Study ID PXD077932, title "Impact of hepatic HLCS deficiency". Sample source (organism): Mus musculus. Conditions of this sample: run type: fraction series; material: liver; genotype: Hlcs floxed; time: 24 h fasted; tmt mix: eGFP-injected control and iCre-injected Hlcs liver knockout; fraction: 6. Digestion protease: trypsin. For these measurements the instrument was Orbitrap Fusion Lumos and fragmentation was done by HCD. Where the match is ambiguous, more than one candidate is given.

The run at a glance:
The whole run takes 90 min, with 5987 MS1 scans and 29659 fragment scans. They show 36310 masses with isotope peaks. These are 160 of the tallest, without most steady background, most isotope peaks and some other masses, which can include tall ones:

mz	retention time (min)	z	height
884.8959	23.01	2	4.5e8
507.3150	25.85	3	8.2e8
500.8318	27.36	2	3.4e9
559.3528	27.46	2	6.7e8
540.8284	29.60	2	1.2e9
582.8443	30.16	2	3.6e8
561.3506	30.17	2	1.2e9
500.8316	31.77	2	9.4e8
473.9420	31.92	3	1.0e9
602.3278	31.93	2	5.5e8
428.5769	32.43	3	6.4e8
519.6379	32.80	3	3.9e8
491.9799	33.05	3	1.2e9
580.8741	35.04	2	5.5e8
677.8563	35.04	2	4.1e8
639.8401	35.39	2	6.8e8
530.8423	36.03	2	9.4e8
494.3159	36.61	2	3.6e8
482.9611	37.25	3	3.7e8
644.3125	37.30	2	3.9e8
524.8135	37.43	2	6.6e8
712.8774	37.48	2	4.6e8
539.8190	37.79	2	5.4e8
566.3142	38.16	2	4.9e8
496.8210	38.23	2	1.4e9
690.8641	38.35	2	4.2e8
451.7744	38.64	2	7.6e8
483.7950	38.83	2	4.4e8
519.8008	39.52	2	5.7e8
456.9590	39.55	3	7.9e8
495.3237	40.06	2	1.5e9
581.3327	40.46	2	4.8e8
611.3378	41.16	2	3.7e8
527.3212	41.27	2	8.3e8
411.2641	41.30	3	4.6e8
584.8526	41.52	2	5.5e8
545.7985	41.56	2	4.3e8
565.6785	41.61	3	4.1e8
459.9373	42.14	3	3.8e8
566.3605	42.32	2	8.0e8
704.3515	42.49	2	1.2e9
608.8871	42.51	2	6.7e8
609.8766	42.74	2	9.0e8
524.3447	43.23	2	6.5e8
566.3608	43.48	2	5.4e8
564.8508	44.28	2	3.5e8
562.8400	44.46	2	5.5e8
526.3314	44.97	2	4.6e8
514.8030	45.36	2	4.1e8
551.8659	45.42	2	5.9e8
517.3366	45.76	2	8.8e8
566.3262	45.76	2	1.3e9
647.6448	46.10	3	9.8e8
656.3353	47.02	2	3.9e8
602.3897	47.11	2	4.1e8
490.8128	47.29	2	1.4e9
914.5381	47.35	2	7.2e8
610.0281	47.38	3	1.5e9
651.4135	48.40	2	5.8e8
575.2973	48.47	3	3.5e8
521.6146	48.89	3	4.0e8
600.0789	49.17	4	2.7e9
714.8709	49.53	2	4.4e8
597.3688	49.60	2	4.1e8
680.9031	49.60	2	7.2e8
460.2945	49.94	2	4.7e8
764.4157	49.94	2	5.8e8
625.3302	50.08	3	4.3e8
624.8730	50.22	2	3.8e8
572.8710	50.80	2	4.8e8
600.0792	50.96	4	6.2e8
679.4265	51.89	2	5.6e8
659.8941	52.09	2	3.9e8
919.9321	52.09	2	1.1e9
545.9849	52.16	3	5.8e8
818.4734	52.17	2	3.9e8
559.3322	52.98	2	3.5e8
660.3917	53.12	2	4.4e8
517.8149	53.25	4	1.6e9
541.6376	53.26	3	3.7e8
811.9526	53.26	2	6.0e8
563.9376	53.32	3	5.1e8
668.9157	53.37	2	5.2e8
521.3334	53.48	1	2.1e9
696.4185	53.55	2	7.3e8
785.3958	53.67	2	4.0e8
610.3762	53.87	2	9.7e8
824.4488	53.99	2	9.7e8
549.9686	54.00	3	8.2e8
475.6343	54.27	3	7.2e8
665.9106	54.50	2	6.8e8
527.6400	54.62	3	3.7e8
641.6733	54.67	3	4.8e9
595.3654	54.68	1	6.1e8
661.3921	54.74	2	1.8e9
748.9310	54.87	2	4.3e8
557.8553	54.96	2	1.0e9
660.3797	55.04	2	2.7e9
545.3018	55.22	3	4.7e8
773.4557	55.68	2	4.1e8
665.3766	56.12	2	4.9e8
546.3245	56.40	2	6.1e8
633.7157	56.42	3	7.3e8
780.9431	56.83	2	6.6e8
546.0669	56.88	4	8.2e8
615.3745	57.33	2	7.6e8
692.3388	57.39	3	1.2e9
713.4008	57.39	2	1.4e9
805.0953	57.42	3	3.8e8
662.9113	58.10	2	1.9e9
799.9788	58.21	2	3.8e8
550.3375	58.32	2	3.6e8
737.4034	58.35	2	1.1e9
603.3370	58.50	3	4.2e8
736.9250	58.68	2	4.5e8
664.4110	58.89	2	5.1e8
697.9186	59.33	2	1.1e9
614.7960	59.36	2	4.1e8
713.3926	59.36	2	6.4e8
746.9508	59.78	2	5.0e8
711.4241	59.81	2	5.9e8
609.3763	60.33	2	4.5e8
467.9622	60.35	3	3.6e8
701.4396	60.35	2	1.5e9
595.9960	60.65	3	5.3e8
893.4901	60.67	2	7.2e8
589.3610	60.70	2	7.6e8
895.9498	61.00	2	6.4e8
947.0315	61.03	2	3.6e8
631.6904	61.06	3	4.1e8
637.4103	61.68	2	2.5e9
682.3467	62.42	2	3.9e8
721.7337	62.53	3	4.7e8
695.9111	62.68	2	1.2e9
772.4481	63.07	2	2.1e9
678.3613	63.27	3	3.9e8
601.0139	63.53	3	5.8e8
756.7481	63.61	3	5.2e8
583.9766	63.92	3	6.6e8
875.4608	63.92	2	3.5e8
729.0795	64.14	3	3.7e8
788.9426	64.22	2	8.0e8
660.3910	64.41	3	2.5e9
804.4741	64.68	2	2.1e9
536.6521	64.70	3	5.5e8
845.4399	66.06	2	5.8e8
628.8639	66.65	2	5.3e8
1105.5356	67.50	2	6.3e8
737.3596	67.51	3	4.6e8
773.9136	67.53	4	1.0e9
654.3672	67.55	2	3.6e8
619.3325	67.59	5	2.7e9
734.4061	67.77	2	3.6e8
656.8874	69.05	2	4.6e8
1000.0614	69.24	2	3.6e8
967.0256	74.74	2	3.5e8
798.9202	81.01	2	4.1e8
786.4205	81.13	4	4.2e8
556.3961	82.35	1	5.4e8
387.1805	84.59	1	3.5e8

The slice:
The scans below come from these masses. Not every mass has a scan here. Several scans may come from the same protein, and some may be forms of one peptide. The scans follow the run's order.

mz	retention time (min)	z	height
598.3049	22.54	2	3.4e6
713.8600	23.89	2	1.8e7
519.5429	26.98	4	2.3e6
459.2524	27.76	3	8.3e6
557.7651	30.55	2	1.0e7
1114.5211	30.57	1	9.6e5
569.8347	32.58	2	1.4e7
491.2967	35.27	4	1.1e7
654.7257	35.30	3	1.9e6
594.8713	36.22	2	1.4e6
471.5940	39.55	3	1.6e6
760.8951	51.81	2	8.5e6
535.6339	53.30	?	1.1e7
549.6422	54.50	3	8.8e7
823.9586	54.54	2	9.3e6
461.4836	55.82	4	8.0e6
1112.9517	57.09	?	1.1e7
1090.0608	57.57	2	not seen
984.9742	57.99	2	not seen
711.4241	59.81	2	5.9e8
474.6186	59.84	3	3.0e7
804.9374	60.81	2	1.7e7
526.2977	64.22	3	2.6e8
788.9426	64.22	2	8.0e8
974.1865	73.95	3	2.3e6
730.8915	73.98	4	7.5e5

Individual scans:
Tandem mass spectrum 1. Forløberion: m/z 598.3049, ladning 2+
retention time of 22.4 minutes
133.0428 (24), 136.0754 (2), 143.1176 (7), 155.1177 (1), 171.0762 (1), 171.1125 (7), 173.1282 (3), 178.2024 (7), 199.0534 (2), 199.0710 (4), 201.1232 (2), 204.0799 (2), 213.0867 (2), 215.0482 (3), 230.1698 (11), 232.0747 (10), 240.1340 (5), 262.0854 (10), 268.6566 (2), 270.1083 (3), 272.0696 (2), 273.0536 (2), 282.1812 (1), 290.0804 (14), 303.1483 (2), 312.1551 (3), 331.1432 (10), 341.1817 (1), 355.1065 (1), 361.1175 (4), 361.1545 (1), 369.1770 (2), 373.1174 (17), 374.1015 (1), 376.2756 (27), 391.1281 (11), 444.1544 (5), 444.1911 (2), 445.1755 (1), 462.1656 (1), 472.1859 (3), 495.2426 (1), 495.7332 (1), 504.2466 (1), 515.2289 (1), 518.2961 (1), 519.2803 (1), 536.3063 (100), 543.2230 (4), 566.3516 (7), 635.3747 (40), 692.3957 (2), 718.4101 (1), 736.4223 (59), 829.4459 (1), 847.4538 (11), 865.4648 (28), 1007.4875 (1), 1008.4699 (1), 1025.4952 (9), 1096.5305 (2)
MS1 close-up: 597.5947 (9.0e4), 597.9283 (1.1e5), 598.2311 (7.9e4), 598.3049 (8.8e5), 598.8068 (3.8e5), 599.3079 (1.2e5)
What it could be:
1. VAC(+57.02)ETVC(+57.02)K(+229.16) | 0.99
From: S-adenosylmethionine synthase isoform type-1 (Mat1a, Q91X83)
Fragment matches: 376.2756 is y1, 536.3063 is y2, 635.3747 is y3, 736.4223 is y4, 865.4648 is y5, 1025.4952 is y6, 1096.5305 is y7, 171.1125 is b2, 331.1432 is b3, 518.2961 is y2-H2O, 519.2803 is y2-NH3, 718.4101 is y4-H2O, 847.4538 is y5-H2O, 1007.4875 is y6-H2O, 1008.4699 is y6-NH3, 504.2466 is y6-H2O^2, 543.2230 is b5-H2O, 143.1176 is a2, 303.1483 is a3, 173.1282 is internal-TV-CO, 201.1232 is internal-TV, 204.0799 is internal-AC(+57.02)-CO, 232.0747 is internal-AC(+57.02), 262.0854 is internal-C(+57.02)E-CO, 272.0696 is internal-C(+57.02)E-H2O, 290.0804 is internal-C(+57.02)E, 361.1175 is internal-AC(+57.02)E, 361.1545 is internal-TVC(+57.02), 373.1174 is internal-C(+57.02)ET-H2O, 391.1281 is internal-C(+57.02)ET, 462.1656 is internal-AC(+57.02)ET, 133.0428 is Imm-C(cam), 230.1698 is intact tag

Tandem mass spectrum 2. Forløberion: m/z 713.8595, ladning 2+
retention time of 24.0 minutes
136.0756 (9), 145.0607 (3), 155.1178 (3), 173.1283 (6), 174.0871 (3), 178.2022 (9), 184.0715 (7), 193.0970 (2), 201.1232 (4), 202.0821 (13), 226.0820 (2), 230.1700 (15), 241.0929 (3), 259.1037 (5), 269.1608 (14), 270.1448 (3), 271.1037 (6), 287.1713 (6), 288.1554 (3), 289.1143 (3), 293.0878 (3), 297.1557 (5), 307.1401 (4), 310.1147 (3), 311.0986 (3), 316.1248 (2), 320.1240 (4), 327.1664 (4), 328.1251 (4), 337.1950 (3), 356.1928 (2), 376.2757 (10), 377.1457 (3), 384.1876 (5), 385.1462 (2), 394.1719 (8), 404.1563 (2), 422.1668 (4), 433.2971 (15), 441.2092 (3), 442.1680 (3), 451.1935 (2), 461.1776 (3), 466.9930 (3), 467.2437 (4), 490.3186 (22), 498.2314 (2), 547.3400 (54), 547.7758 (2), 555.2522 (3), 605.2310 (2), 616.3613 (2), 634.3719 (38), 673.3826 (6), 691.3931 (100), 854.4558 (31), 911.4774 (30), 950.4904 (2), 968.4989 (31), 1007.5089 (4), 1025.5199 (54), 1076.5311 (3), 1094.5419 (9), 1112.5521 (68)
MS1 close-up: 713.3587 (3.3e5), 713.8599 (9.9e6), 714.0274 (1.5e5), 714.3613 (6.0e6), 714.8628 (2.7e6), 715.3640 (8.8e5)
What it could be:
1. GGSISGGGYGSGGGK(+229.16) | 0.99
From: Keratin, type II cytoskeletal 2 epidermal (KRT2, P35908, Homo sapiens) (or a close relative), a common contaminant
Fragment matches: 376.2757 is y1, 433.2971 is y2, 490.3186 is y3, 547.3400 is y4, 634.3719 is y5, 691.3931 is y6, 854.4558 is y7, 911.4774 is y8, 968.4989 is y9, 1025.5199 is y10, 1112.5521 is y11, 202.0821 is b3, 616.3613 is y5-H2O, 673.3826 is y6-H2O, 950.4904 is y9-H2O, 1007.5089 is y10-H2O, 1094.5419 is y11-H2O, 547.7758 is y11-H2O^2, 184.0715 is b3-H2O, 297.1557 is b4-H2O, 384.1876 is b5-H2O, 441.2092 is b6-H2O, 498.2314 is b7-H2O, 555.2522 is b8-H2O, 174.0871 is a3, 145.0607 is internal-GS, 173.1283 is internal-SI-CO, 201.1232 is internal-SI, 259.1037 is internal-SGGG, 270.1448 is internal-SIS-H2O, 288.1554 is internal-SIS, 136.0756 is Imm-Y, 230.1700 is intact tag

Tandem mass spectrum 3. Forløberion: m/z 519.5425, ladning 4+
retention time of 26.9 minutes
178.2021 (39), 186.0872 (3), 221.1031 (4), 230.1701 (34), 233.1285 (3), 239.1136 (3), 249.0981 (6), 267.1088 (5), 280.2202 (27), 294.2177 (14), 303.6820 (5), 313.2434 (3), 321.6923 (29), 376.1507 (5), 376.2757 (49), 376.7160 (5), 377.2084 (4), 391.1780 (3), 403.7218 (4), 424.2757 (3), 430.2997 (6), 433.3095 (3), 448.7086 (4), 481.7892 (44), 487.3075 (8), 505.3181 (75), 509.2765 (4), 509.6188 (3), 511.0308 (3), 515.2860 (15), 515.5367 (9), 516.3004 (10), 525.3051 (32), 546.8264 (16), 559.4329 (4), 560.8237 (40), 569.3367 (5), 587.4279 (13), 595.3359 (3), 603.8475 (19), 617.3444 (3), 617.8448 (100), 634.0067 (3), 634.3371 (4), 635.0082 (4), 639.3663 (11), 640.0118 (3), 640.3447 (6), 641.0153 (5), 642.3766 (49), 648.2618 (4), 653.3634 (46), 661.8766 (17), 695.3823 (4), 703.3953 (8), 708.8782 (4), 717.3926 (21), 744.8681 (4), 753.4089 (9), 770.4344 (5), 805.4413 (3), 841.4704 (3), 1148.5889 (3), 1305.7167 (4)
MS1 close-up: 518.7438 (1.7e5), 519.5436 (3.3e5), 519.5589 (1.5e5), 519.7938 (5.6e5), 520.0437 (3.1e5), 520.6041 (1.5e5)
What it could be:
1. (+229.16)-K(+229.16)PYDSANAQHEK(+229.16) | 0.99
From: ELMO domain-containing protein 2 (Elmod2, Q8BGF6)
Fragment matches: 376.2757 is y1, 505.3181 is y2, 642.3766 is y3, 321.6923 is y3^2, 770.4344 is y4, 841.4704 is y5, 744.8681 is y11^2, 587.4279 is b1, 294.2177 is b1^2, 424.2757 is b3^2, 481.7892 is b4^2, 525.3051 is b5^2, 560.8237 is b6^2, 617.8448 is b7^2, 1305.7167 is b8, 653.3634 is b8^2, 717.3926 is b9^2, 487.3075 is y2-H2O, 753.4089 is y4-NH3, 376.7160 is y4-H2O^2, 377.2084 is y4-NH3^2, 516.3004 is b5-H2O^2, 708.8782 is b9-NH3^2, 559.4329 is a1, 515.2860 is parent-NH3^4, 186.0872 is internal-AN, 239.1136 is internal-HE-CO, 249.0981 is internal-HE-H2O, 267.1088 is internal-HE, 376.1507 is internal-PYD, 648.2618 is internal-PYDSAN, 230.1701 is intact tag, 515.5367 is parent-NH3^4 iso1

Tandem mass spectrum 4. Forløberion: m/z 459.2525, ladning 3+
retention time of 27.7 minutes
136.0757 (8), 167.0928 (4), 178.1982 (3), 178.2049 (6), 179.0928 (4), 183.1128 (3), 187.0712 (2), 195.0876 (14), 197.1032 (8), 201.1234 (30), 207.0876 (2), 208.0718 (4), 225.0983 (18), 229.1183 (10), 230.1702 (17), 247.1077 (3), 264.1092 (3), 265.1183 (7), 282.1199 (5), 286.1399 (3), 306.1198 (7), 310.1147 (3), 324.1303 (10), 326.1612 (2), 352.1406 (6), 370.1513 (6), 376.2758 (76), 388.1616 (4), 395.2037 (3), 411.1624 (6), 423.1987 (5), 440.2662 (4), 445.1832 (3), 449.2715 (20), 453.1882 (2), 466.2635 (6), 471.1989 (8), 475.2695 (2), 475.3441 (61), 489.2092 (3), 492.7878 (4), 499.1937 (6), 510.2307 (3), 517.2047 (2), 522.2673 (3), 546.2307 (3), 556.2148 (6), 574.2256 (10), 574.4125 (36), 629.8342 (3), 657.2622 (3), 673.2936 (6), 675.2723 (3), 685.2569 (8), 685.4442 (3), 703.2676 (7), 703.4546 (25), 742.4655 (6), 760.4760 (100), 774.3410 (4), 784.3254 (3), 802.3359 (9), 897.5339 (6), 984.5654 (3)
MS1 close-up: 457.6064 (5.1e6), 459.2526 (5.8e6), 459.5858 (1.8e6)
What it could be:
1. VEYSHGEVVK(+229.16) | 0.99
From: Complement factor H (Cfh, P06909)
Fragment matches: 376.2758 is y1, 475.3441 is y2, 574.4125 is y3, 703.4546 is y4, 760.4760 is y5, 897.5339 is y6, 449.2715 is y6^2, 984.5654 is y7, 492.7878 is y7^2, 229.1183 is b2, 673.2936 is b6, 802.3359 is b7, 685.4442 is y4-H2O, 742.4655 is y5-H2O, 440.2662 is y6-H2O^2, 629.8342 is y9-H2O^2, 784.3254 is b7-H2O, 201.1234 is a2, 774.3410 is a7, 167.0928 is internal-HG-CO, 187.0712 is internal-GE, 195.0876 is internal-HG, 197.1032 is internal-SH-CO, 207.0876 is internal-SH-H2O, 225.0983 is internal-SH, 264.1092 is internal-SHG-H2O, 282.1199 is internal-SHG, 286.1399 is internal-GEV, 306.1198 is internal-HGE-H2O, 324.1303 is internal-HGE, 370.1513 is internal-YSH-H2O, 388.1616 is internal-YSH, 411.1624 is internal-SHGE, 423.1987 is internal-HGEV, 445.1832 is internal-YSHG, 517.2047 is internal-EYSH, 136.0757 is Imm-Y, 230.1702 is intact tag

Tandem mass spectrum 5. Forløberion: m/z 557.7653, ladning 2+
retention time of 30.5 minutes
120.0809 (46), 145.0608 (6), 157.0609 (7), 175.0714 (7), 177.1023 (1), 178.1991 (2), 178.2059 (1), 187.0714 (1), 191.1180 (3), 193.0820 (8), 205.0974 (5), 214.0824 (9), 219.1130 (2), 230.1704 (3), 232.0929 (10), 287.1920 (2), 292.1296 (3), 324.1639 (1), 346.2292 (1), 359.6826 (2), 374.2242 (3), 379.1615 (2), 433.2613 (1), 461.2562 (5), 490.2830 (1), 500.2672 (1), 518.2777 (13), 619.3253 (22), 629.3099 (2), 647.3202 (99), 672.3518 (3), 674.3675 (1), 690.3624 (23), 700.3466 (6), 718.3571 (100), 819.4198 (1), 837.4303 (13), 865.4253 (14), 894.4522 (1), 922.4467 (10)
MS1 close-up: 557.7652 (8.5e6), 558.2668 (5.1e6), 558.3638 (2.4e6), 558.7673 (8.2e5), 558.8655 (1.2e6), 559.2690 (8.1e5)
What it could be:
1. (+229.16)-GSSGEAFGSS | 0.99
From: Keratin, type II cytoskeletal 2 epidermal (KRT2, P35908, Homo sapiens) (or a close relative), a common contaminant
Fragment matches: 193.0820 is y2, 287.1920 is b1, 374.2242 is b2, 461.2562 is b3, 518.2777 is b4, 647.3202 is b5, 718.3571 is b6, 865.4253 is b7, 922.4467 is b8, 175.0714 is y2-H2O, 232.0929 is y3-H2O, 379.1615 is y4-H2O, 500.2672 is b4-H2O, 629.3099 is b5-H2O, 700.3466 is b6-H2O, 346.2292 is a2, 433.2613 is a3, 490.2830 is a4, 619.3253 is a5, 690.3624 is a6, 837.4303 is a7, 894.4522 is a8, 145.0608 is internal-SG, 177.1023 is internal-FG-CO, 187.0714 is internal-GE, 191.1180 is internal-AF-CO, 205.0974 is internal-FG, 219.1130 is internal-AF, 292.1296 is internal-FGS, 120.0809 is Imm-F, 230.1704 is intact tag

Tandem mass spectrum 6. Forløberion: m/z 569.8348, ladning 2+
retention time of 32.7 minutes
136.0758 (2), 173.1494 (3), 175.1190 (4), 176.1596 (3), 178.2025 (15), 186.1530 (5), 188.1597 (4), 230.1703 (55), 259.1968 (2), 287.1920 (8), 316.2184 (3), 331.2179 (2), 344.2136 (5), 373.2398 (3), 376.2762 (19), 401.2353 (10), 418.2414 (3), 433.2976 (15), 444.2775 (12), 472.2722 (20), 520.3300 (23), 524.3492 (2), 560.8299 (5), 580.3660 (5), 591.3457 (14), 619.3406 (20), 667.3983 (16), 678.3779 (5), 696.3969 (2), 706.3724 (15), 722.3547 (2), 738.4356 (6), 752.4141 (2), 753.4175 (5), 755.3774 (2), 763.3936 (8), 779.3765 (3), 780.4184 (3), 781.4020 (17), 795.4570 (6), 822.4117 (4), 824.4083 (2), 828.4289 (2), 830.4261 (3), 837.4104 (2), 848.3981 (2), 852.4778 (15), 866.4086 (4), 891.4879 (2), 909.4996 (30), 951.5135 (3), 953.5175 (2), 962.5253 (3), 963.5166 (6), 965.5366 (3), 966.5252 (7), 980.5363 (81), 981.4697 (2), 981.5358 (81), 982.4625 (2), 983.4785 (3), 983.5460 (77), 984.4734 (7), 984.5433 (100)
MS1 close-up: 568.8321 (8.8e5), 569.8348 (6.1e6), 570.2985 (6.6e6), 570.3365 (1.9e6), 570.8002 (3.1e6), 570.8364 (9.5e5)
What it could be:
1. (+229.16)-GGGAFSGK(+229.16) | 0.99
From: S-adenosylmethionine synthase isoform type-1 (Mat1a, Q91X83) (or a close relative)
Fragment matches: 376.2762 is y1, 433.2976 is y2, 520.3300 is y3, 667.3983 is y4, 738.4356 is y5, 795.4570 is y6, 852.4778 is y7, 287.1920 is b1, 344.2136 is b2, 401.2353 is b3, 472.2722 is b4, 619.3406 is b5, 706.3724 is b6, 763.3936 is b7, 259.1968 is a1, 316.2184 is a2, 373.2398 is a3, 444.2775 is a4, 591.3457 is a5, 678.3779 is a6, 560.8299 is parent-H2O^2, 230.1703 is intact tag

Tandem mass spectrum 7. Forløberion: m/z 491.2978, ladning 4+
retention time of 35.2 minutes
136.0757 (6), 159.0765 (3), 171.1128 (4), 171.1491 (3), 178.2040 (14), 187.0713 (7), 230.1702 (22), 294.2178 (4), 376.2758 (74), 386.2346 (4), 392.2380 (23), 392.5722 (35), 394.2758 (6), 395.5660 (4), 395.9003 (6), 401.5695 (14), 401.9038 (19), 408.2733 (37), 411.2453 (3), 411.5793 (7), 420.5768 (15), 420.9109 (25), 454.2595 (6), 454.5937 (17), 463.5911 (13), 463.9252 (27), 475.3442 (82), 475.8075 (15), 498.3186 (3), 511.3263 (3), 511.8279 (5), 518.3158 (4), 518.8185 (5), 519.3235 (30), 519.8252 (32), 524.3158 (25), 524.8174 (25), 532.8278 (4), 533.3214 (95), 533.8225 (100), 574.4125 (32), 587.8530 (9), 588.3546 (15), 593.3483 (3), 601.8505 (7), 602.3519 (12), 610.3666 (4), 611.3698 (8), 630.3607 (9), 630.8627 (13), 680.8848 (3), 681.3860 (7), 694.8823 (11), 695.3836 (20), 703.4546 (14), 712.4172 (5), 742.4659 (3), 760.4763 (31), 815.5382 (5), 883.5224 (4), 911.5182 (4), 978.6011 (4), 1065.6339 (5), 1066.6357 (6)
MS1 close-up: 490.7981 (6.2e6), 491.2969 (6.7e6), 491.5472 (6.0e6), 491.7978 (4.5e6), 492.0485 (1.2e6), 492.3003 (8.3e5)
Compared with scan 4, the neutral mass is about 586.43 Da heavier. Recurring here: that scan's y1, y2, y3, y4 and y5. Shifted by that mass: that scan's b2 to 815.5382 (b3 here).
What it could be:
1. (+229.16)-K(+229.16)VEYSHGEVVK(+229.16) | 0.99
From: Complement factor H (Cfh, P06909)
Fragment matches: 376.2758 is y1, 475.3442 is y2, 574.4125 is y3, 703.4546 is y4, 760.4763 is y5, 294.2178 is b1^2, 815.5382 is b3, 408.2733 is b3^2, 978.6011 is b4, 1065.6339 is b5, 533.3214 is b5^2, 601.8505 is b6^2, 401.5695 is b6^3, 630.3607 is b7^2, 420.5768 is b7^3, 694.8823 is b8^2, 463.5911 is b8^3, 742.4659 is y5-H2O, 524.3158 is b5-H2O^2, 159.0765 is internal-GE-CO, 187.0713 is internal-GE, 136.0757 is Imm-Y, 230.1702 is intact tag, 401.9038 is b6^3 iso1, 524.8174 is b5-H2O^2 iso1, 533.8225 is b5^2 iso1, 630.8627 is b7^2 iso1, 1066.6357 is b5 iso1

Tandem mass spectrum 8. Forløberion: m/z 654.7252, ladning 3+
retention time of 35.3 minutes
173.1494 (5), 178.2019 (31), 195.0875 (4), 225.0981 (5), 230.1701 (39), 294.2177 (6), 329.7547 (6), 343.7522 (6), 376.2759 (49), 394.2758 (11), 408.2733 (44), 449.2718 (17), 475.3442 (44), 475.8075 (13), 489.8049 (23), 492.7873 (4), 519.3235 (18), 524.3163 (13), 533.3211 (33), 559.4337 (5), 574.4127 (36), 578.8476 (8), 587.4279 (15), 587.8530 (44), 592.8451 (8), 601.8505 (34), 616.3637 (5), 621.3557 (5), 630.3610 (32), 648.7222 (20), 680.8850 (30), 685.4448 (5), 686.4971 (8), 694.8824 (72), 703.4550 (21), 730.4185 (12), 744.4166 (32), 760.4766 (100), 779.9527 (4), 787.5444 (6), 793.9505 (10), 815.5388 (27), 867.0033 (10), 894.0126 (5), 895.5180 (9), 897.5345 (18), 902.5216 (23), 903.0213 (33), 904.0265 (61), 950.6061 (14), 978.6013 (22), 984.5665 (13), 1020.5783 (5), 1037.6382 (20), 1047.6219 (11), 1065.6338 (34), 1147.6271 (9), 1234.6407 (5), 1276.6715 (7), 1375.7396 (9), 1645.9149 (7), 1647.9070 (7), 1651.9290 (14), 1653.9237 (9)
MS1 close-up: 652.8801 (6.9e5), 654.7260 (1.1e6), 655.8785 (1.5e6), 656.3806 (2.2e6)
The same neutral mass as scan 7, in a different charge state and at about the same time. The peaks in common include that scan's b6^2, b7^2, b8^2, y1, y2, y3, y4 and y5.
What it could be:
1. (+229.16)-K(+229.16)VEYSHGEVVK(+229.16) | 0.99
From: Complement factor H (Cfh, P06909)
Fragment matches: 376.2759 is y1, 475.3442 is y2, 574.4127 is y3, 703.4550 is y4, 760.4766 is y5, 897.5345 is y6, 449.2718 is y6^2, 984.5665 is y7, 492.7873 is y7^2, 1147.6271 is y8, 1276.6715 is y9, 1375.7396 is y10, 587.4279 is b1, 294.2177 is b1^2, 686.4971 is b2, 343.7522 is b2^2, 815.5388 is b3, 408.2733 is b3^2, 978.6013 is b4, 489.8049 is b4^2, 1065.6338 is b5, 533.3211 is b5^2, 601.8505 is b6^2, 630.3610 is b7^2, 694.8824 is b8^2, 744.4166 is b9^2, 793.9505 is b10^2, 685.4448 is y4-H2O, 1047.6219 is b5-H2O, 524.3163 is b5-H2O^2, 592.8451 is b6-H2O^2, 621.3557 is b7-H2O^2, 559.4337 is a1, 787.5444 is a3, 950.6061 is a4, 1037.6382 is a5, 648.7222 is parent-H2O^3, 195.0875 is internal-HG, 225.0981 is internal-SH, 230.1701 is intact tag

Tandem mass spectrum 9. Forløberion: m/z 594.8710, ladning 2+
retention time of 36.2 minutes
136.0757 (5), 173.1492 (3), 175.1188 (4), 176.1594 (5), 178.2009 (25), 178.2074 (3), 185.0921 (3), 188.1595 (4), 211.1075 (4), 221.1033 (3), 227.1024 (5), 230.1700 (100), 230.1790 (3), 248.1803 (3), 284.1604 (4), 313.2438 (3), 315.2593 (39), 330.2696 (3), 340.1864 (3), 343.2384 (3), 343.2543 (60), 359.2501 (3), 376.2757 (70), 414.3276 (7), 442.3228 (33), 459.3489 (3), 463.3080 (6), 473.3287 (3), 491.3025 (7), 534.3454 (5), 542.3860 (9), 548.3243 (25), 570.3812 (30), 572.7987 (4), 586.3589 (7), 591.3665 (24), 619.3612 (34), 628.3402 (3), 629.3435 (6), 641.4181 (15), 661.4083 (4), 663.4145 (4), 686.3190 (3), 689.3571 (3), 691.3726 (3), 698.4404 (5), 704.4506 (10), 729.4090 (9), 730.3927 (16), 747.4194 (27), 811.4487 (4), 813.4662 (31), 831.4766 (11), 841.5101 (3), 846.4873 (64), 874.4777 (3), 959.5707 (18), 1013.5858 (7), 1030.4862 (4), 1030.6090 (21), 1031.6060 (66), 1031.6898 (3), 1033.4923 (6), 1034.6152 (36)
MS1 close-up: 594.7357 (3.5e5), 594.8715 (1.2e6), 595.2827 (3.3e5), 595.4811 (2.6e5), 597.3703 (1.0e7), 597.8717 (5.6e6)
What it could be:
1. (+229.16)-IVQAGDK(+229.16) | 0.99
From: Mitochondrial adenyl nucleotide antiporter SLC25A25 (Slc25a25, A2ASZ8)
Fragment matches: 376.2757 is y1, 491.3025 is y2, 548.3243 is y3, 619.3612 is y4, 747.4194 is y5, 846.4873 is y6, 343.2543 is b1, 442.3228 is b2, 570.3812 is b3, 641.4181 is b4, 698.4404 is b5, 813.4662 is b6, 359.2501 is y1-NH3, 729.4090 is y5-H2O, 730.3927 is y5-NH3, 315.2593 is a1, 414.3276 is a2, 542.3860 is a3, 586.3589 is parent-NH3^2, 230.1700 is intact tag

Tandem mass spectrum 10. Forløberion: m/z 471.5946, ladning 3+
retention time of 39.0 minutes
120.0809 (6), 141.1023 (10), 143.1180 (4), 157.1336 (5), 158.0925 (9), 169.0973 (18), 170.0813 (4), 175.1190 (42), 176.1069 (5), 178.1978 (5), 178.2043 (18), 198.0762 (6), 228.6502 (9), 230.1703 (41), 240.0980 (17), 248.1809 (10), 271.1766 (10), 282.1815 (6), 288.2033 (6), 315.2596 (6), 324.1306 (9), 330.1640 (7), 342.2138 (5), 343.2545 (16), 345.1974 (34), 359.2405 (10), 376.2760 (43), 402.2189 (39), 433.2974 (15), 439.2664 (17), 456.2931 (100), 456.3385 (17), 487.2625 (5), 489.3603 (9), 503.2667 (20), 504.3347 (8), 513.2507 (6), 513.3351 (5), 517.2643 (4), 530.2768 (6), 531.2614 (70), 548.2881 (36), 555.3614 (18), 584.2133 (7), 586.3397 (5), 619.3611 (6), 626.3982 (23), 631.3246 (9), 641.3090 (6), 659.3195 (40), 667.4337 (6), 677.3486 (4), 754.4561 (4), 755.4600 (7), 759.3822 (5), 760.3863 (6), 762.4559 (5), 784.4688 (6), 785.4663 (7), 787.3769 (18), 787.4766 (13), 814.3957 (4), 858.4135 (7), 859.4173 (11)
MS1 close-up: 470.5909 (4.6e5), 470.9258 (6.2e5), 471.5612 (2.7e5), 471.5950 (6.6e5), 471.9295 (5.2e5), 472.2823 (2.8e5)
What it could be:
1. (+229.16)-N(+0.98)GEQQAVPALR | 0.99
From: Protein disulfide-isomerase A5 (Pdia5, Q921X9)
Fragment matches: 175.1190 is y1, 288.2033 is y2, 359.2405 is y3, 456.2931 is y4, 228.6502 is y4^2, 555.3614 is y5, 626.3982 is y6, 754.4561 is y7, 345.1974 is b1, 402.2189 is b2, 531.2614 is b3, 659.3195 is b4, 787.3769 is b5, 858.4135 is b6, 158.0925 is y1-NH3, 271.1766 is y2-NH3, 342.2138 is y3-NH3, 439.2664 is y4-NH3, 513.2507 is b3-H2O, 641.3090 is b4-H2O, 503.2667 is a3, 631.3246 is a4, 759.3822 is a5, 141.1023 is internal-PA-CO, 169.0973 is internal-PA, 282.1815 is internal-PAL, 230.1703 is intact tag

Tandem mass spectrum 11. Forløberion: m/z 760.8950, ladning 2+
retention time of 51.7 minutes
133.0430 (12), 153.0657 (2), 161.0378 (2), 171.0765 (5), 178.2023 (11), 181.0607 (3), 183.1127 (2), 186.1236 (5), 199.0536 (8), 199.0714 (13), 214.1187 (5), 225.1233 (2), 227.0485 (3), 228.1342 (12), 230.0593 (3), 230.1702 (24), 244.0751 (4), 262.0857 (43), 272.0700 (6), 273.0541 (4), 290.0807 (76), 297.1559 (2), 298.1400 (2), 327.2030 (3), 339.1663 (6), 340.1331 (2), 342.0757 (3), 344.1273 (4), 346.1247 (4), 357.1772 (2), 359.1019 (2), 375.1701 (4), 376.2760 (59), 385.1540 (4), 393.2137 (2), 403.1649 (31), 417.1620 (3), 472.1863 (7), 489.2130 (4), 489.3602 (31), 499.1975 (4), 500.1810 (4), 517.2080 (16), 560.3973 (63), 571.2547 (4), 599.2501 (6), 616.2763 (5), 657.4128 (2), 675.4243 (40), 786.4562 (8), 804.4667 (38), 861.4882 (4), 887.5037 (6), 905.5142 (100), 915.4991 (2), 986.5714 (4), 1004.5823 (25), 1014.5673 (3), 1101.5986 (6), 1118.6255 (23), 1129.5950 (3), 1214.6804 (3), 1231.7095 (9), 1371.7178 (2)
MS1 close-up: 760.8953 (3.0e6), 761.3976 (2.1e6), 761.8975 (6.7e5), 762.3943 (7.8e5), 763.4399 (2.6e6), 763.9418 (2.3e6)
What it could be:
1. C(+57.02)ELNVTEDALK(+229.16) | 0.99
From: ATP-dependent clpX-like chaperone, mitochondrial (Clpx, Q9JHS4)
Fragment matches: 376.2760 is y1, 489.3602 is y2, 560.3973 is y3, 675.4243 is y4, 804.4667 is y5, 905.5142 is y6, 1004.5823 is y7, 1118.6255 is y8, 1231.7095 is y9, 290.0807 is b2, 403.1649 is b3, 517.2080 is b4, 616.2763 is b5, 657.4128 is y4-H2O, 786.4562 is y5-H2O, 887.5037 is y6-H2O, 986.5714 is y7-H2O, 1101.5986 is y8-NH3, 1214.6804 is y9-NH3, 272.0700 is b2-H2O, 385.1540 is b3-H2O, 499.1975 is b4-H2O, 500.1810 is b4-NH3, 599.2501 is b5-NH3, 133.0430 is a1, 262.0857 is a2, 375.1701 is a3, 489.2130 is a4, 186.1236 is internal-NV-CO, 214.1187 is internal-NV, 228.1342 is internal-LN, 327.2030 is internal-LNV, 339.1663 is internal-ELN-H2O, 346.1247 is internal-TED, 357.1772 is internal-ELN, 417.1620 is internal-TEDA, 230.1702 is intact tag

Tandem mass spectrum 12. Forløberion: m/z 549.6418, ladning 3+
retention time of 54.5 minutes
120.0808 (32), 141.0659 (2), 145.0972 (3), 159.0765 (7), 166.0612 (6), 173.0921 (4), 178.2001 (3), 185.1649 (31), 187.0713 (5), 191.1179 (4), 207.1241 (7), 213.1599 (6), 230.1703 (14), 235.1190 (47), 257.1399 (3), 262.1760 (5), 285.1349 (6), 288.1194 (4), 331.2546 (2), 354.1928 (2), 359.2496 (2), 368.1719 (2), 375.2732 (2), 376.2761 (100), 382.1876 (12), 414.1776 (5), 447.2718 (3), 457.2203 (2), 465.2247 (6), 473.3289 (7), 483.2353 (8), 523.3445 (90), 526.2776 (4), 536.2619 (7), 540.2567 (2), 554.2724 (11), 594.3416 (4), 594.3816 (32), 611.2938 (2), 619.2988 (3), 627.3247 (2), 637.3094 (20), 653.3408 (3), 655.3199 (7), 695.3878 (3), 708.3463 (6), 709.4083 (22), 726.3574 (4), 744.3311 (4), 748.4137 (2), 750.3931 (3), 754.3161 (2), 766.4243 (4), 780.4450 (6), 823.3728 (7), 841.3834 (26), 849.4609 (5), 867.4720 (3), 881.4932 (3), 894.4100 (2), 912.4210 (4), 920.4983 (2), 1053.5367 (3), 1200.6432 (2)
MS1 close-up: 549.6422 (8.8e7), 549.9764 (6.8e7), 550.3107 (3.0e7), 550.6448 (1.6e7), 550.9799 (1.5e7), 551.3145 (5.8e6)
What it could be:
1. VIPHFTATADAFK(+229.16) | 0.99
From: Protein disulfide-isomerase A5 (Pdia5, Q921X9)
Fragment matches: 376.2761 is y1, 523.3445 is y2, 262.1760 is y2^2, 594.3816 is y3, 709.4083 is y4, 780.4450 is y5, 881.4932 is y6, 1200.6432 is y9, 213.1599 is b2, 447.2718 is b4, 594.3416 is b5, 695.3878 is b6, 766.4243 is b7, 867.4720 is b8, 1053.5367 is b10, 359.2496 is y1-NH3, 748.4137 is b7-H2O, 849.4609 is b8-H2O, 920.4983 is b9-H2O, 627.3247 is b12-H2O^2, 185.1649 is a2, 145.0972 is internal-TA-CO, 159.0765 is internal-AD-CO, 173.0921 is internal-TA, 187.0713 is internal-AD, 207.1241 is internal-PH-CO, 235.1190 is internal-PH, 257.1399 is internal-HF-CO, 285.1349 is internal-HF, 288.1194 is internal-TAD, 382.1876 is internal-PHF, 457.2203 is internal-HFTA, 483.2353 is internal-PHFT, 554.2724 is internal-PHFTA, 655.3199 is internal-PHFTAT, 120.0808 is Imm-F, 230.1703 is intact tag

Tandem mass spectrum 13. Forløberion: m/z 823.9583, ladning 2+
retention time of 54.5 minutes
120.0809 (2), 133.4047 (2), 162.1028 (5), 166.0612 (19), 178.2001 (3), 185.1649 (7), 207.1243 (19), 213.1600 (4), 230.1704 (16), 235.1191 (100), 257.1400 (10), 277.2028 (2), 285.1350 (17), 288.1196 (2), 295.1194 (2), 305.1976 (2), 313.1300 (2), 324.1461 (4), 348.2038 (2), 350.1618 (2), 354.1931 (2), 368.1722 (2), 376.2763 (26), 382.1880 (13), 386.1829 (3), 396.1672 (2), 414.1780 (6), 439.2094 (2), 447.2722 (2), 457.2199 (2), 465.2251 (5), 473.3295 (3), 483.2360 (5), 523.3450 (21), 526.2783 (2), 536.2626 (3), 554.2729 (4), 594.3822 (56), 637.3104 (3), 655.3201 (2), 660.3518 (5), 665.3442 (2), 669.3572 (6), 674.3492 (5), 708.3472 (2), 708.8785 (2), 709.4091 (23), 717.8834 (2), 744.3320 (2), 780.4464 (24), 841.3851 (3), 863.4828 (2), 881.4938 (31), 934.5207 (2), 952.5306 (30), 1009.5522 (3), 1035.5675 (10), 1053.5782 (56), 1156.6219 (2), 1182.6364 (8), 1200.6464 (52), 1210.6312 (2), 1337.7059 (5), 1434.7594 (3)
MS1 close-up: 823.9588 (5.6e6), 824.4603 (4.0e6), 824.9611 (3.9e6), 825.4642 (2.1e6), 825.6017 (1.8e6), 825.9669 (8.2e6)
Same neutral mass as scan 12, in a different charge state and at about the same time. The peaks in common include scan 12's b4, y1, y2, y3, y4, y5, y6 and y9.
What it could be:
1. VIPHFTATADAFK(+229.16) | 0.99
From: Protein disulfide-isomerase A5 (Pdia5, Q921X9)
Fragment matches: 376.2763 is y1, 523.3450 is y2, 594.3822 is y3, 709.4091 is y4, 780.4464 is y5, 881.4938 is y6, 952.5306 is y7, 1053.5782 is y8, 1200.6464 is y9, 1337.7059 is y10, 669.3572 is y10^2, 1434.7594 is y11, 717.8834 is y11^2, 213.1600 is b2, 447.2722 is b4, 863.4828 is y6-H2O, 934.5207 is y7-H2O, 1035.5675 is y8-H2O, 1182.6364 is y9-H2O, 660.3518 is y10-H2O^2, 708.8785 is y11-H2O^2, 185.1649 is a2, 207.1243 is internal-PH-CO, 235.1191 is internal-PH, 257.1400 is internal-HF-CO, 285.1350 is internal-HF, 288.1196 is internal-TAD, 348.2038 is internal-IPH, 368.1722 is internal-HFT-H2O, 382.1880 is internal-PHF, 386.1829 is internal-HFT, 457.2199 is internal-HFTA, 483.2360 is internal-PHFT, 554.2729 is internal-PHFTA, 655.3201 is internal-PHFTAT, 120.0809 is Imm-F, 230.1704 is intact tag

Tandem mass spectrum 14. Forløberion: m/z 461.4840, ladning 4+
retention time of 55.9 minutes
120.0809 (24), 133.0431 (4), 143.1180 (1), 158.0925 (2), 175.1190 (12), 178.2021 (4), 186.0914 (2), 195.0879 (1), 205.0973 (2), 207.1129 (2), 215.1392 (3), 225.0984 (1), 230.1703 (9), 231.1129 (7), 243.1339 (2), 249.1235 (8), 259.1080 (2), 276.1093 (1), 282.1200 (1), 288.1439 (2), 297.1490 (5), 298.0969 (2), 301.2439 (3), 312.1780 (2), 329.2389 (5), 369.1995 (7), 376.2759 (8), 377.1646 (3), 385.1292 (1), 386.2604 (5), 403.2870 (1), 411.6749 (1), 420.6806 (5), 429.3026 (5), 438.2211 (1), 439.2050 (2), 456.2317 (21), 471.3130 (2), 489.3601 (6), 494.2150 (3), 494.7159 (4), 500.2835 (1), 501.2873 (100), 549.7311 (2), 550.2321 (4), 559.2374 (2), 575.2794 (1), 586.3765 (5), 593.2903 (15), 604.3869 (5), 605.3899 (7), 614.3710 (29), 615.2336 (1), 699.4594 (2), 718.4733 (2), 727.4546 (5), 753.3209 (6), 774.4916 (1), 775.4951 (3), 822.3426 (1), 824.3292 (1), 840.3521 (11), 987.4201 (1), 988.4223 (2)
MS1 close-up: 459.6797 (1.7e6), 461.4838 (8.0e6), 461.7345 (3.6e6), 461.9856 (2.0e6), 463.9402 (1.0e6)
What it could be:
1. (+229.16)-VGDLLEFSC(+57.02)HSGHR | 0.99
From: Complement factor H (Cfh, P06909)
Fragment matches: 175.1190 is y1, 312.1780 is y2, 369.1995 is y3, 456.2317 is y4, 593.2903 is y5, 297.1490 is y5^2, 753.3209 is y6, 377.1646 is y6^2, 840.3521 is y7, 420.6806 is y7^2, 987.4201 is y8, 494.2150 is y8^2, 329.2389 is b1, 386.2604 is b2, 501.2873 is b3, 614.3710 is b4, 727.4546 is b5, 158.0925 is y1-NH3, 438.2211 is y4-H2O, 439.2050 is y4-NH3, 575.2794 is y5-H2O, 288.1439 is y5-H2O^2, 822.3426 is y7-H2O, 411.6749 is y7-H2O^2, 549.7311 is y9-H2O^2, 301.2439 is a1, 586.3765 is a4, 699.4594 is a5, 195.0879 is internal-GH, 215.1392 is internal-LE-CO, 225.0984 is internal-HS, 243.1339 is internal-LE, 282.1200 is internal-HSG, 298.0969 is internal-C(+57.02)H, 385.1292 is internal-SC(+57.02)H, 120.0809 is Imm-F, 133.0431 is Imm-C(cam), 230.1703 is intact tag, 494.7159 is y8^2 iso1, 988.4223 is y8 iso1

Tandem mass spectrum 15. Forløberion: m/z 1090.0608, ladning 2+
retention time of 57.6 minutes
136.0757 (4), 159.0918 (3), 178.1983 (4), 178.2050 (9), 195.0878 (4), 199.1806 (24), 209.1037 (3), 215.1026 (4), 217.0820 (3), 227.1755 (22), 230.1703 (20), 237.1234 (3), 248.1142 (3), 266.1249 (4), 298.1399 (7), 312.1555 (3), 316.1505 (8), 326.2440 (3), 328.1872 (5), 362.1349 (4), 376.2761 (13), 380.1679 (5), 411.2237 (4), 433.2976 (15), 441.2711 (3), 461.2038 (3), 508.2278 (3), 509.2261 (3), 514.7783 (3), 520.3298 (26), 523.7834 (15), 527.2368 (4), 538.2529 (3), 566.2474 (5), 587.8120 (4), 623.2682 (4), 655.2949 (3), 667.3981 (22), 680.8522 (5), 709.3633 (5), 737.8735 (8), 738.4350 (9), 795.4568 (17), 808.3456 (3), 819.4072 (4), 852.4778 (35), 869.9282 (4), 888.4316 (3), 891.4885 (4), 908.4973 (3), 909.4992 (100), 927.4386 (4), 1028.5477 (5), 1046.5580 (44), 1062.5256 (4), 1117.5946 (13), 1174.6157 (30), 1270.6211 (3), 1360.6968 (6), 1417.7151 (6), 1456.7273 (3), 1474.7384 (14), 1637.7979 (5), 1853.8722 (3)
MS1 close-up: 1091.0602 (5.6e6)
Relative to scan 6, this peptide measures about 1040.45 Da heavier. Shared peaks include that scan's y1, y2, y3, y4, y5, y6 and y7.
What it could be:
1. IIVDTYGGWGAHGGGAFSGK(+229.16) | 0.99
From: S-adenosylmethionine synthase isoform type-1 (Mat1a, Q91X83) (or a close relative)
Fragment matches: 376.2761 is y1, 433.2976 is y2, 520.3298 is y3, 667.3981 is y4, 738.4350 is y5, 795.4568 is y6, 852.4778 is y7, 909.4992 is y8, 1046.5580 is y9, 1117.5946 is y10, 1174.6157 is y11, 587.8120 is y11^2, 1360.6968 is y12, 680.8522 is y12^2, 1417.7151 is y13, 709.3633 is y13^2, 1474.7384 is y14, 737.8735 is y14^2, 1637.7979 is y15, 819.4072 is y15^2, 869.9282 is y16^2, 1853.8722 is y17, 927.4386 is y17^2, 227.1755 is b2, 326.2440 is b3, 441.2711 is b4, 1062.5256 is b10, 1270.6211 is b12, 891.4885 is y8-H2O, 1028.5477 is y9-H2O, 1456.7273 is y14-H2O, 199.1806 is a2, 195.0878 is internal-HG, 209.1037 is internal-AH, 215.1026 is internal-VD, 217.0820 is internal-DT, 266.1249 is internal-GAH, 298.1399 is internal-VDT-H2O, 316.1505 is internal-VDT, 328.1872 is internal-IVD, 136.0757 is Imm-Y, 159.0918 is Imm-W, 230.1703 is intact tag

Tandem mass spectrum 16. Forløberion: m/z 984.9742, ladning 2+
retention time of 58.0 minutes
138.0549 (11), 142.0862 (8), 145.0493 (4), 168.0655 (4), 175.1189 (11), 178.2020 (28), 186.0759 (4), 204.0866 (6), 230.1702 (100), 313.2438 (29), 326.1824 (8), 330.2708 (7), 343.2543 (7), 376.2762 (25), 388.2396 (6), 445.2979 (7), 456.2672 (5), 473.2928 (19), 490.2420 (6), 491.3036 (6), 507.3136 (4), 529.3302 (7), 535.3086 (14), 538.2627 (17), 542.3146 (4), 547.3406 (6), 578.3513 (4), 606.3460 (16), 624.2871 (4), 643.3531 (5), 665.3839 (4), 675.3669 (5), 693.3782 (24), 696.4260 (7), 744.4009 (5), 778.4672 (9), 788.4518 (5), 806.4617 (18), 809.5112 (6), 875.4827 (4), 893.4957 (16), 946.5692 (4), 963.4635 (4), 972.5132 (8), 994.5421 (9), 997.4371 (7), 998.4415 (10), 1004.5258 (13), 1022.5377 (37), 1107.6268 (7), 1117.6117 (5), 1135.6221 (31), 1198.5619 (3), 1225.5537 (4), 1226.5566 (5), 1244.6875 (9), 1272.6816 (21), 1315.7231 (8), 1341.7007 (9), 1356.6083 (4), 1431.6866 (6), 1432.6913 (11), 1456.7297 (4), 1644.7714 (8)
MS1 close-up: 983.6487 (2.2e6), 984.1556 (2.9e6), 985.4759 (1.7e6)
What it could be: no reliable match

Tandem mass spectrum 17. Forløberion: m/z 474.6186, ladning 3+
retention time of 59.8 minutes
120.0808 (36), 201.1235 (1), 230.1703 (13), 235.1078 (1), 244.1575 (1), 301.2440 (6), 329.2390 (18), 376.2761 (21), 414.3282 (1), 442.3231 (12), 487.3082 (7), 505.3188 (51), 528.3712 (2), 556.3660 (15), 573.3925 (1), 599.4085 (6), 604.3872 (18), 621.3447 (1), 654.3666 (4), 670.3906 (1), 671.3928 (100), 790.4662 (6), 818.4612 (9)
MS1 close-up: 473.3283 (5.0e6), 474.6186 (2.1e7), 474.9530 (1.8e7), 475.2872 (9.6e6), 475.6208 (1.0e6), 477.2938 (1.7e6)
What it could be:
1. (+229.16)-VINDFVEK(+229.16) | 0.99
From: Alpha-1-antitrypsin 1-1 (Serpina1a, P07758) (or a close relative)
Fragment matches: 376.2761 is y1, 505.3188 is y2, 604.3872 is y3, 329.2390 is b1, 442.3231 is b2, 556.3660 is b3, 671.3928 is b4, 818.4612 is b5, 487.3082 is y2-H2O, 244.1575 is y2-H2O^2, 654.3666 is b4-NH3, 301.2440 is a1, 414.3282 is a2, 528.3712 is a3, 790.4662 is a5, 120.0808 is Imm-F, 230.1703 is intact tag

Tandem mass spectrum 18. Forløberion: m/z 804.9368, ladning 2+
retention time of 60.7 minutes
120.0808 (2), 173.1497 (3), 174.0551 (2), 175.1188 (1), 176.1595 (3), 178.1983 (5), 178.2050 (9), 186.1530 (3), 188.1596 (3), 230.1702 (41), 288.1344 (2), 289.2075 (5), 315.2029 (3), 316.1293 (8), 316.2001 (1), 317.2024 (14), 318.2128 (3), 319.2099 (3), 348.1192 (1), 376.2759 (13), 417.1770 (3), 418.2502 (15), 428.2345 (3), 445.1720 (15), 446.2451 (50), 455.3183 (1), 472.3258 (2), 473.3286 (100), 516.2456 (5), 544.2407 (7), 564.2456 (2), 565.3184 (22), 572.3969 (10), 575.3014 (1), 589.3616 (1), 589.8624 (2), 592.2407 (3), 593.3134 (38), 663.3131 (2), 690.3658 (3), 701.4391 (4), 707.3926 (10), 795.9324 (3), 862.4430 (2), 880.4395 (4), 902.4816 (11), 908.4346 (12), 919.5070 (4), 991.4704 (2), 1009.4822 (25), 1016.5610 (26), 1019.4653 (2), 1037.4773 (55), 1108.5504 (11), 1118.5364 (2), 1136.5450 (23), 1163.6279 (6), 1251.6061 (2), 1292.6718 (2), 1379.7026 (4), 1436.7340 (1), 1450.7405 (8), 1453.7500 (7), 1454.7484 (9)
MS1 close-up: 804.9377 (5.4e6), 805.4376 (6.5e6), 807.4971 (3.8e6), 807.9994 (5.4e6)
What it could be:
1. (+229.16)-SEFPW(+31.99)EVPK(+229.16) | 0.90
From: S-adenosylmethionine synthase isoform type-1 (Mat1a, Q91X83)
Fragment matches: 376.2759 is y1, 473.3286 is y2, 572.3969 is y3, 701.4391 is y4, 919.5070 is y5, 1016.5610 is y6, 1163.6279 is y7, 1292.6718 is y8, 317.2024 is b1, 446.2451 is b2, 593.3134 is b3, 690.3658 is b4, 908.4346 is b5, 1037.4773 is b6, 1136.5450 is b7, 455.3183 is y2-H2O, 902.4816 is y5-NH3, 428.2345 is b2-H2O, 575.3014 is b3-H2O, 1019.4653 is b6-H2O, 1118.5364 is b7-H2O, 289.2075 is a1, 418.2502 is a2, 565.3184 is a3, 880.4395 is a5, 1009.4822 is a6, 1108.5504 is a7, 795.9324 is parent-H2O^2, 288.1344 is internal-PW(+31.99)-CO, 316.1293 is internal-PW(+31.99), 348.1192 is internal-W(+31.99)E, 445.1720 is internal-PW(+31.99)E, 544.2407 is internal-PW(+31.99)EV, 592.2407 is internal-EFPW(+31.99), 120.0808 is Imm-F, 230.1702 is intact tag

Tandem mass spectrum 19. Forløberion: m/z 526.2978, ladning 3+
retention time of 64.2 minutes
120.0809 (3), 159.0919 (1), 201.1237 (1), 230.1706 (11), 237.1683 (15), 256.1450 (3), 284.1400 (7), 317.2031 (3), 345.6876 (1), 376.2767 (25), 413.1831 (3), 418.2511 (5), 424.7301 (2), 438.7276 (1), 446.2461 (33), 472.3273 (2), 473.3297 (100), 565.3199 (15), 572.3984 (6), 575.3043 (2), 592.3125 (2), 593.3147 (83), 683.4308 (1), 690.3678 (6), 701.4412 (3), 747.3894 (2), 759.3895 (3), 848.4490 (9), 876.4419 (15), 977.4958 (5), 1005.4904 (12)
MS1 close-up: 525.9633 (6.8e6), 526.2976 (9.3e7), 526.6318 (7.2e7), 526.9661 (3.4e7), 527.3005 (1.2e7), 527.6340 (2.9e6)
Against scan 18, the neutral mass is about 31.99 Da lighter. Shared peaks include that scan's b1, b2, b3, b4, y1, y2, y3 and y4. Shifted by that mass: scan 18's b5 to 876.4419, b6 to 1005.4904.
What it could be:
1. (+229.16)-SEFPWEVPK(+229.16) | 0.99
From: S-adenosylmethionine synthase isoform type-1 (Mat1a, Q91X83)
Fragment matches: 376.2767 is y1, 473.3297 is y2, 237.1683 is y2^2, 572.3984 is y3, 701.4412 is y4, 317.2031 is b1, 446.2461 is b2, 593.3147 is b3, 690.3678 is b4, 876.4419 is b5, 1005.4904 is b6, 683.4308 is y4-H2O, 575.3043 is b3-H2O, 418.2511 is a2, 565.3199 is a3, 848.4490 is a5, 977.4958 is a6, 256.1450 is internal-PW-CO, 284.1400 is internal-PW, 413.1831 is internal-PWE, 120.0809 is Imm-F, 159.0919 is Imm-W, 230.1706 is intact tag

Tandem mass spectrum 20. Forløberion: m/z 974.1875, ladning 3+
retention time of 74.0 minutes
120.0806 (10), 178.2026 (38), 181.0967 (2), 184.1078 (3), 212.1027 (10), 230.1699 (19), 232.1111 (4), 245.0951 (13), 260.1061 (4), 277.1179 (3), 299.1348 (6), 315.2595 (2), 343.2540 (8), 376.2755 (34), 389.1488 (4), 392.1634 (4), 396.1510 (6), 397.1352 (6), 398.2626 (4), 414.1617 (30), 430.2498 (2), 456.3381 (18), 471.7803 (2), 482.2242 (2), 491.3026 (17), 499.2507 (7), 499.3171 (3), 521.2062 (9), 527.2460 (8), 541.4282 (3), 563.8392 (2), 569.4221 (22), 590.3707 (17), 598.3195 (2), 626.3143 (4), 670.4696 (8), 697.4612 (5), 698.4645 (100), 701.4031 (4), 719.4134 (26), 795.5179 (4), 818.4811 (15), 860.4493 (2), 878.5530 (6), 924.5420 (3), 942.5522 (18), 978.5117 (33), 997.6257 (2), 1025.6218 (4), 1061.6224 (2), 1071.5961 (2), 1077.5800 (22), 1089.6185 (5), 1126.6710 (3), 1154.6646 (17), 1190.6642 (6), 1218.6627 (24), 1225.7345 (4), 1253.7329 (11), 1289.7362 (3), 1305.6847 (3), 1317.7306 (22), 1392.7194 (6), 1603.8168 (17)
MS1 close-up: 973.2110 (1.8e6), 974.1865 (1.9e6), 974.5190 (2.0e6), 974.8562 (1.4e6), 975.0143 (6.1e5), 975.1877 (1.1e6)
What it could be:
1. (+229.16)-LLLEPM(+15.99)FEVPNSDIVC(+57.02)VEVDK(+229.16) | 0.99
From: ATP-dependent clpX-like chaperone, mitochondrial (Clpx, Q9JHS4)
Fragment matches: 376.2755 is y1, 491.3026 is y2, 590.3707 is y3, 719.4134 is y4, 818.4811 is y5, 978.5117 is y6, 1077.5800 is y7, 1190.6642 is y8, 1305.6847 is y9, 1392.7194 is y10, 1603.8168 is y12, 343.2540 is b1, 456.3381 is b2, 569.4221 is b3, 698.4645 is b4, 795.5179 is b5, 942.5522 is b6, 1089.6185 is b7, 1218.6627 is b8, 1317.7306 is b9, 701.4031 is y4-H2O, 878.5530 is b6-CH4SO, 924.5420 is b6-H2O, 1025.6218 is b7-CH4SO, 1154.6646 is b8-CH4SO, 1253.7329 is b9-CH4SO, 315.2595 is a1, 541.4282 is a3, 670.4696 is a4, 1061.6224 is a7, 1289.7362 is a9, 184.1078 is internal-PN-CO, 212.1027 is internal-PN, 232.1111 is internal-VC(+57.02)-CO, 245.0951 is internal-PM(+15.99), 260.1061 is internal-VC(+57.02), 277.1179 is internal-FE, 299.1348 is internal-PNS, 389.1488 is internal-C(+57.02)VE, 392.1634 is internal-PM(+15.99)F, 414.1617 is internal-PNSD, 521.2062 is internal-EPM(+15.99)F, 527.2460 is internal-PNSDI, 626.3143 is internal-PNSDIV, 120.0806 is Imm-F, 230.1699 is intact tag

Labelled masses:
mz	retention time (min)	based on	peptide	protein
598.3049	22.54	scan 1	VAC(+57.02)ETVC(+57.02)K(+229.16)	Mat1a
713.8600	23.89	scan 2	GGSISGGGYGSGGGK(+229.16)	KRT2 of Homo sapiens (or a close relative), a contaminant
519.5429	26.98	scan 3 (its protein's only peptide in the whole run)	(+229.16)-K(+229.16)PYDSANAQHEK(+229.16)	Elmod2 (rests on one peptide)
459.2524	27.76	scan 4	VEYSHGEVVK(+229.16)	Cfh
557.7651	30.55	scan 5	(+229.16)-GSSGEAFGSS	KRT2 of Homo sapiens (or a close relative), a contaminant
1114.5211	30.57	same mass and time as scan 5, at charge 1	(+229.16)-GSSGEAFGSS	KRT2 of Homo sapiens (or a close relative), a contaminant
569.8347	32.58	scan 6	(+229.16)-GGGAFSGK(+229.16)	Mat1a (or a close relative)
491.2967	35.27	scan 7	(+229.16)-K(+229.16)VEYSHGEVVK(+229.16)	Cfh
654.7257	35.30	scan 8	(+229.16)-K(+229.16)VEYSHGEVVK(+229.16)	Cfh
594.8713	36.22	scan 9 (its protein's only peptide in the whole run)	(+229.16)-IVQAGDK(+229.16)	Slc25a25 (rests on one peptide)
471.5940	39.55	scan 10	(+229.16)-N(+0.98)GEQQAVPALR	Pdia5
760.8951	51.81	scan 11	C(+57.02)ELNVTEDALK(+229.16)	Clpx
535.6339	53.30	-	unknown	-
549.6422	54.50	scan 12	VIPHFTATADAFK(+229.16)	Pdia5
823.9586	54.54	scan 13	VIPHFTATADAFK(+229.16)	Pdia5
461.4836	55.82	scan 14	(+229.16)-VGDLLEFSC(+57.02)HSGHR	Cfh
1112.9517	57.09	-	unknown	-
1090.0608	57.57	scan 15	IIVDTYGGWGAHGGGAFSGK(+229.16)	Mat1a (or a close relative)
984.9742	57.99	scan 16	unknown	-
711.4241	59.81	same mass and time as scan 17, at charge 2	(+229.16)-VINDFVEK(+229.16)	Serpina1a (or a close relative)
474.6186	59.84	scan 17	(+229.16)-VINDFVEK(+229.16)	Serpina1a (or a close relative)
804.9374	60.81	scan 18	(+229.16)-SEFPW(+31.99)EVPK(+229.16)	Mat1a
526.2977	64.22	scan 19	(+229.16)-SEFPWEVPK(+229.16)	Mat1a
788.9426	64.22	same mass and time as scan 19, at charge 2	(+229.16)-SEFPWEVPK(+229.16)	Mat1a
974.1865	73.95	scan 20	(+229.16)-LLLEPM(+15.99)FEVPNSDIVC(+57.02)VEVDK(+229.16)	Clpx
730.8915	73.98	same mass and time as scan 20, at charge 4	(+229.16)-LLLEPM(+15.99)FEVPNSDIVC(+57.02)VEVDK(+229.16)	Clpx

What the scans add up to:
- Scans 1, 6, 15, 18 and 19: 4 peptides of S-adenosylmethionine synthase isoform type-1 (Mat1a, Q91X83). These scans cover residues 55-62, 267-286 and 384-392 of its 396 residues. 2 of the peptides could also come from a close relative.
- Scans 2 and 5: 2 peptides of Keratin, type II cytoskeletal 2 epidermal (KRT2, P35908, Homo sapiens), a common contaminant. These scans cover residues 581-595 and 624-633 of its 639 residues.
- Scans 4, 7, 8 and 14: 3 peptides of Complement factor H (Cfh, P06909). These scans cover residues 589-602 and 645-655 of its 1234 residues.
- Scans 10, 12 and 13: 2 peptides of Protein disulfide-isomerase A5 (Pdia5, Q921X9). These scans cover residues 358-368 and 430-442 of its 517 residues.
- Scans 11 and 20: 2 peptides of ATP-dependent clpX-like chaperone, mitochondrial (Clpx, Q9JHS4). These scans cover residues 539-549 and 572-592 of its 634 residues.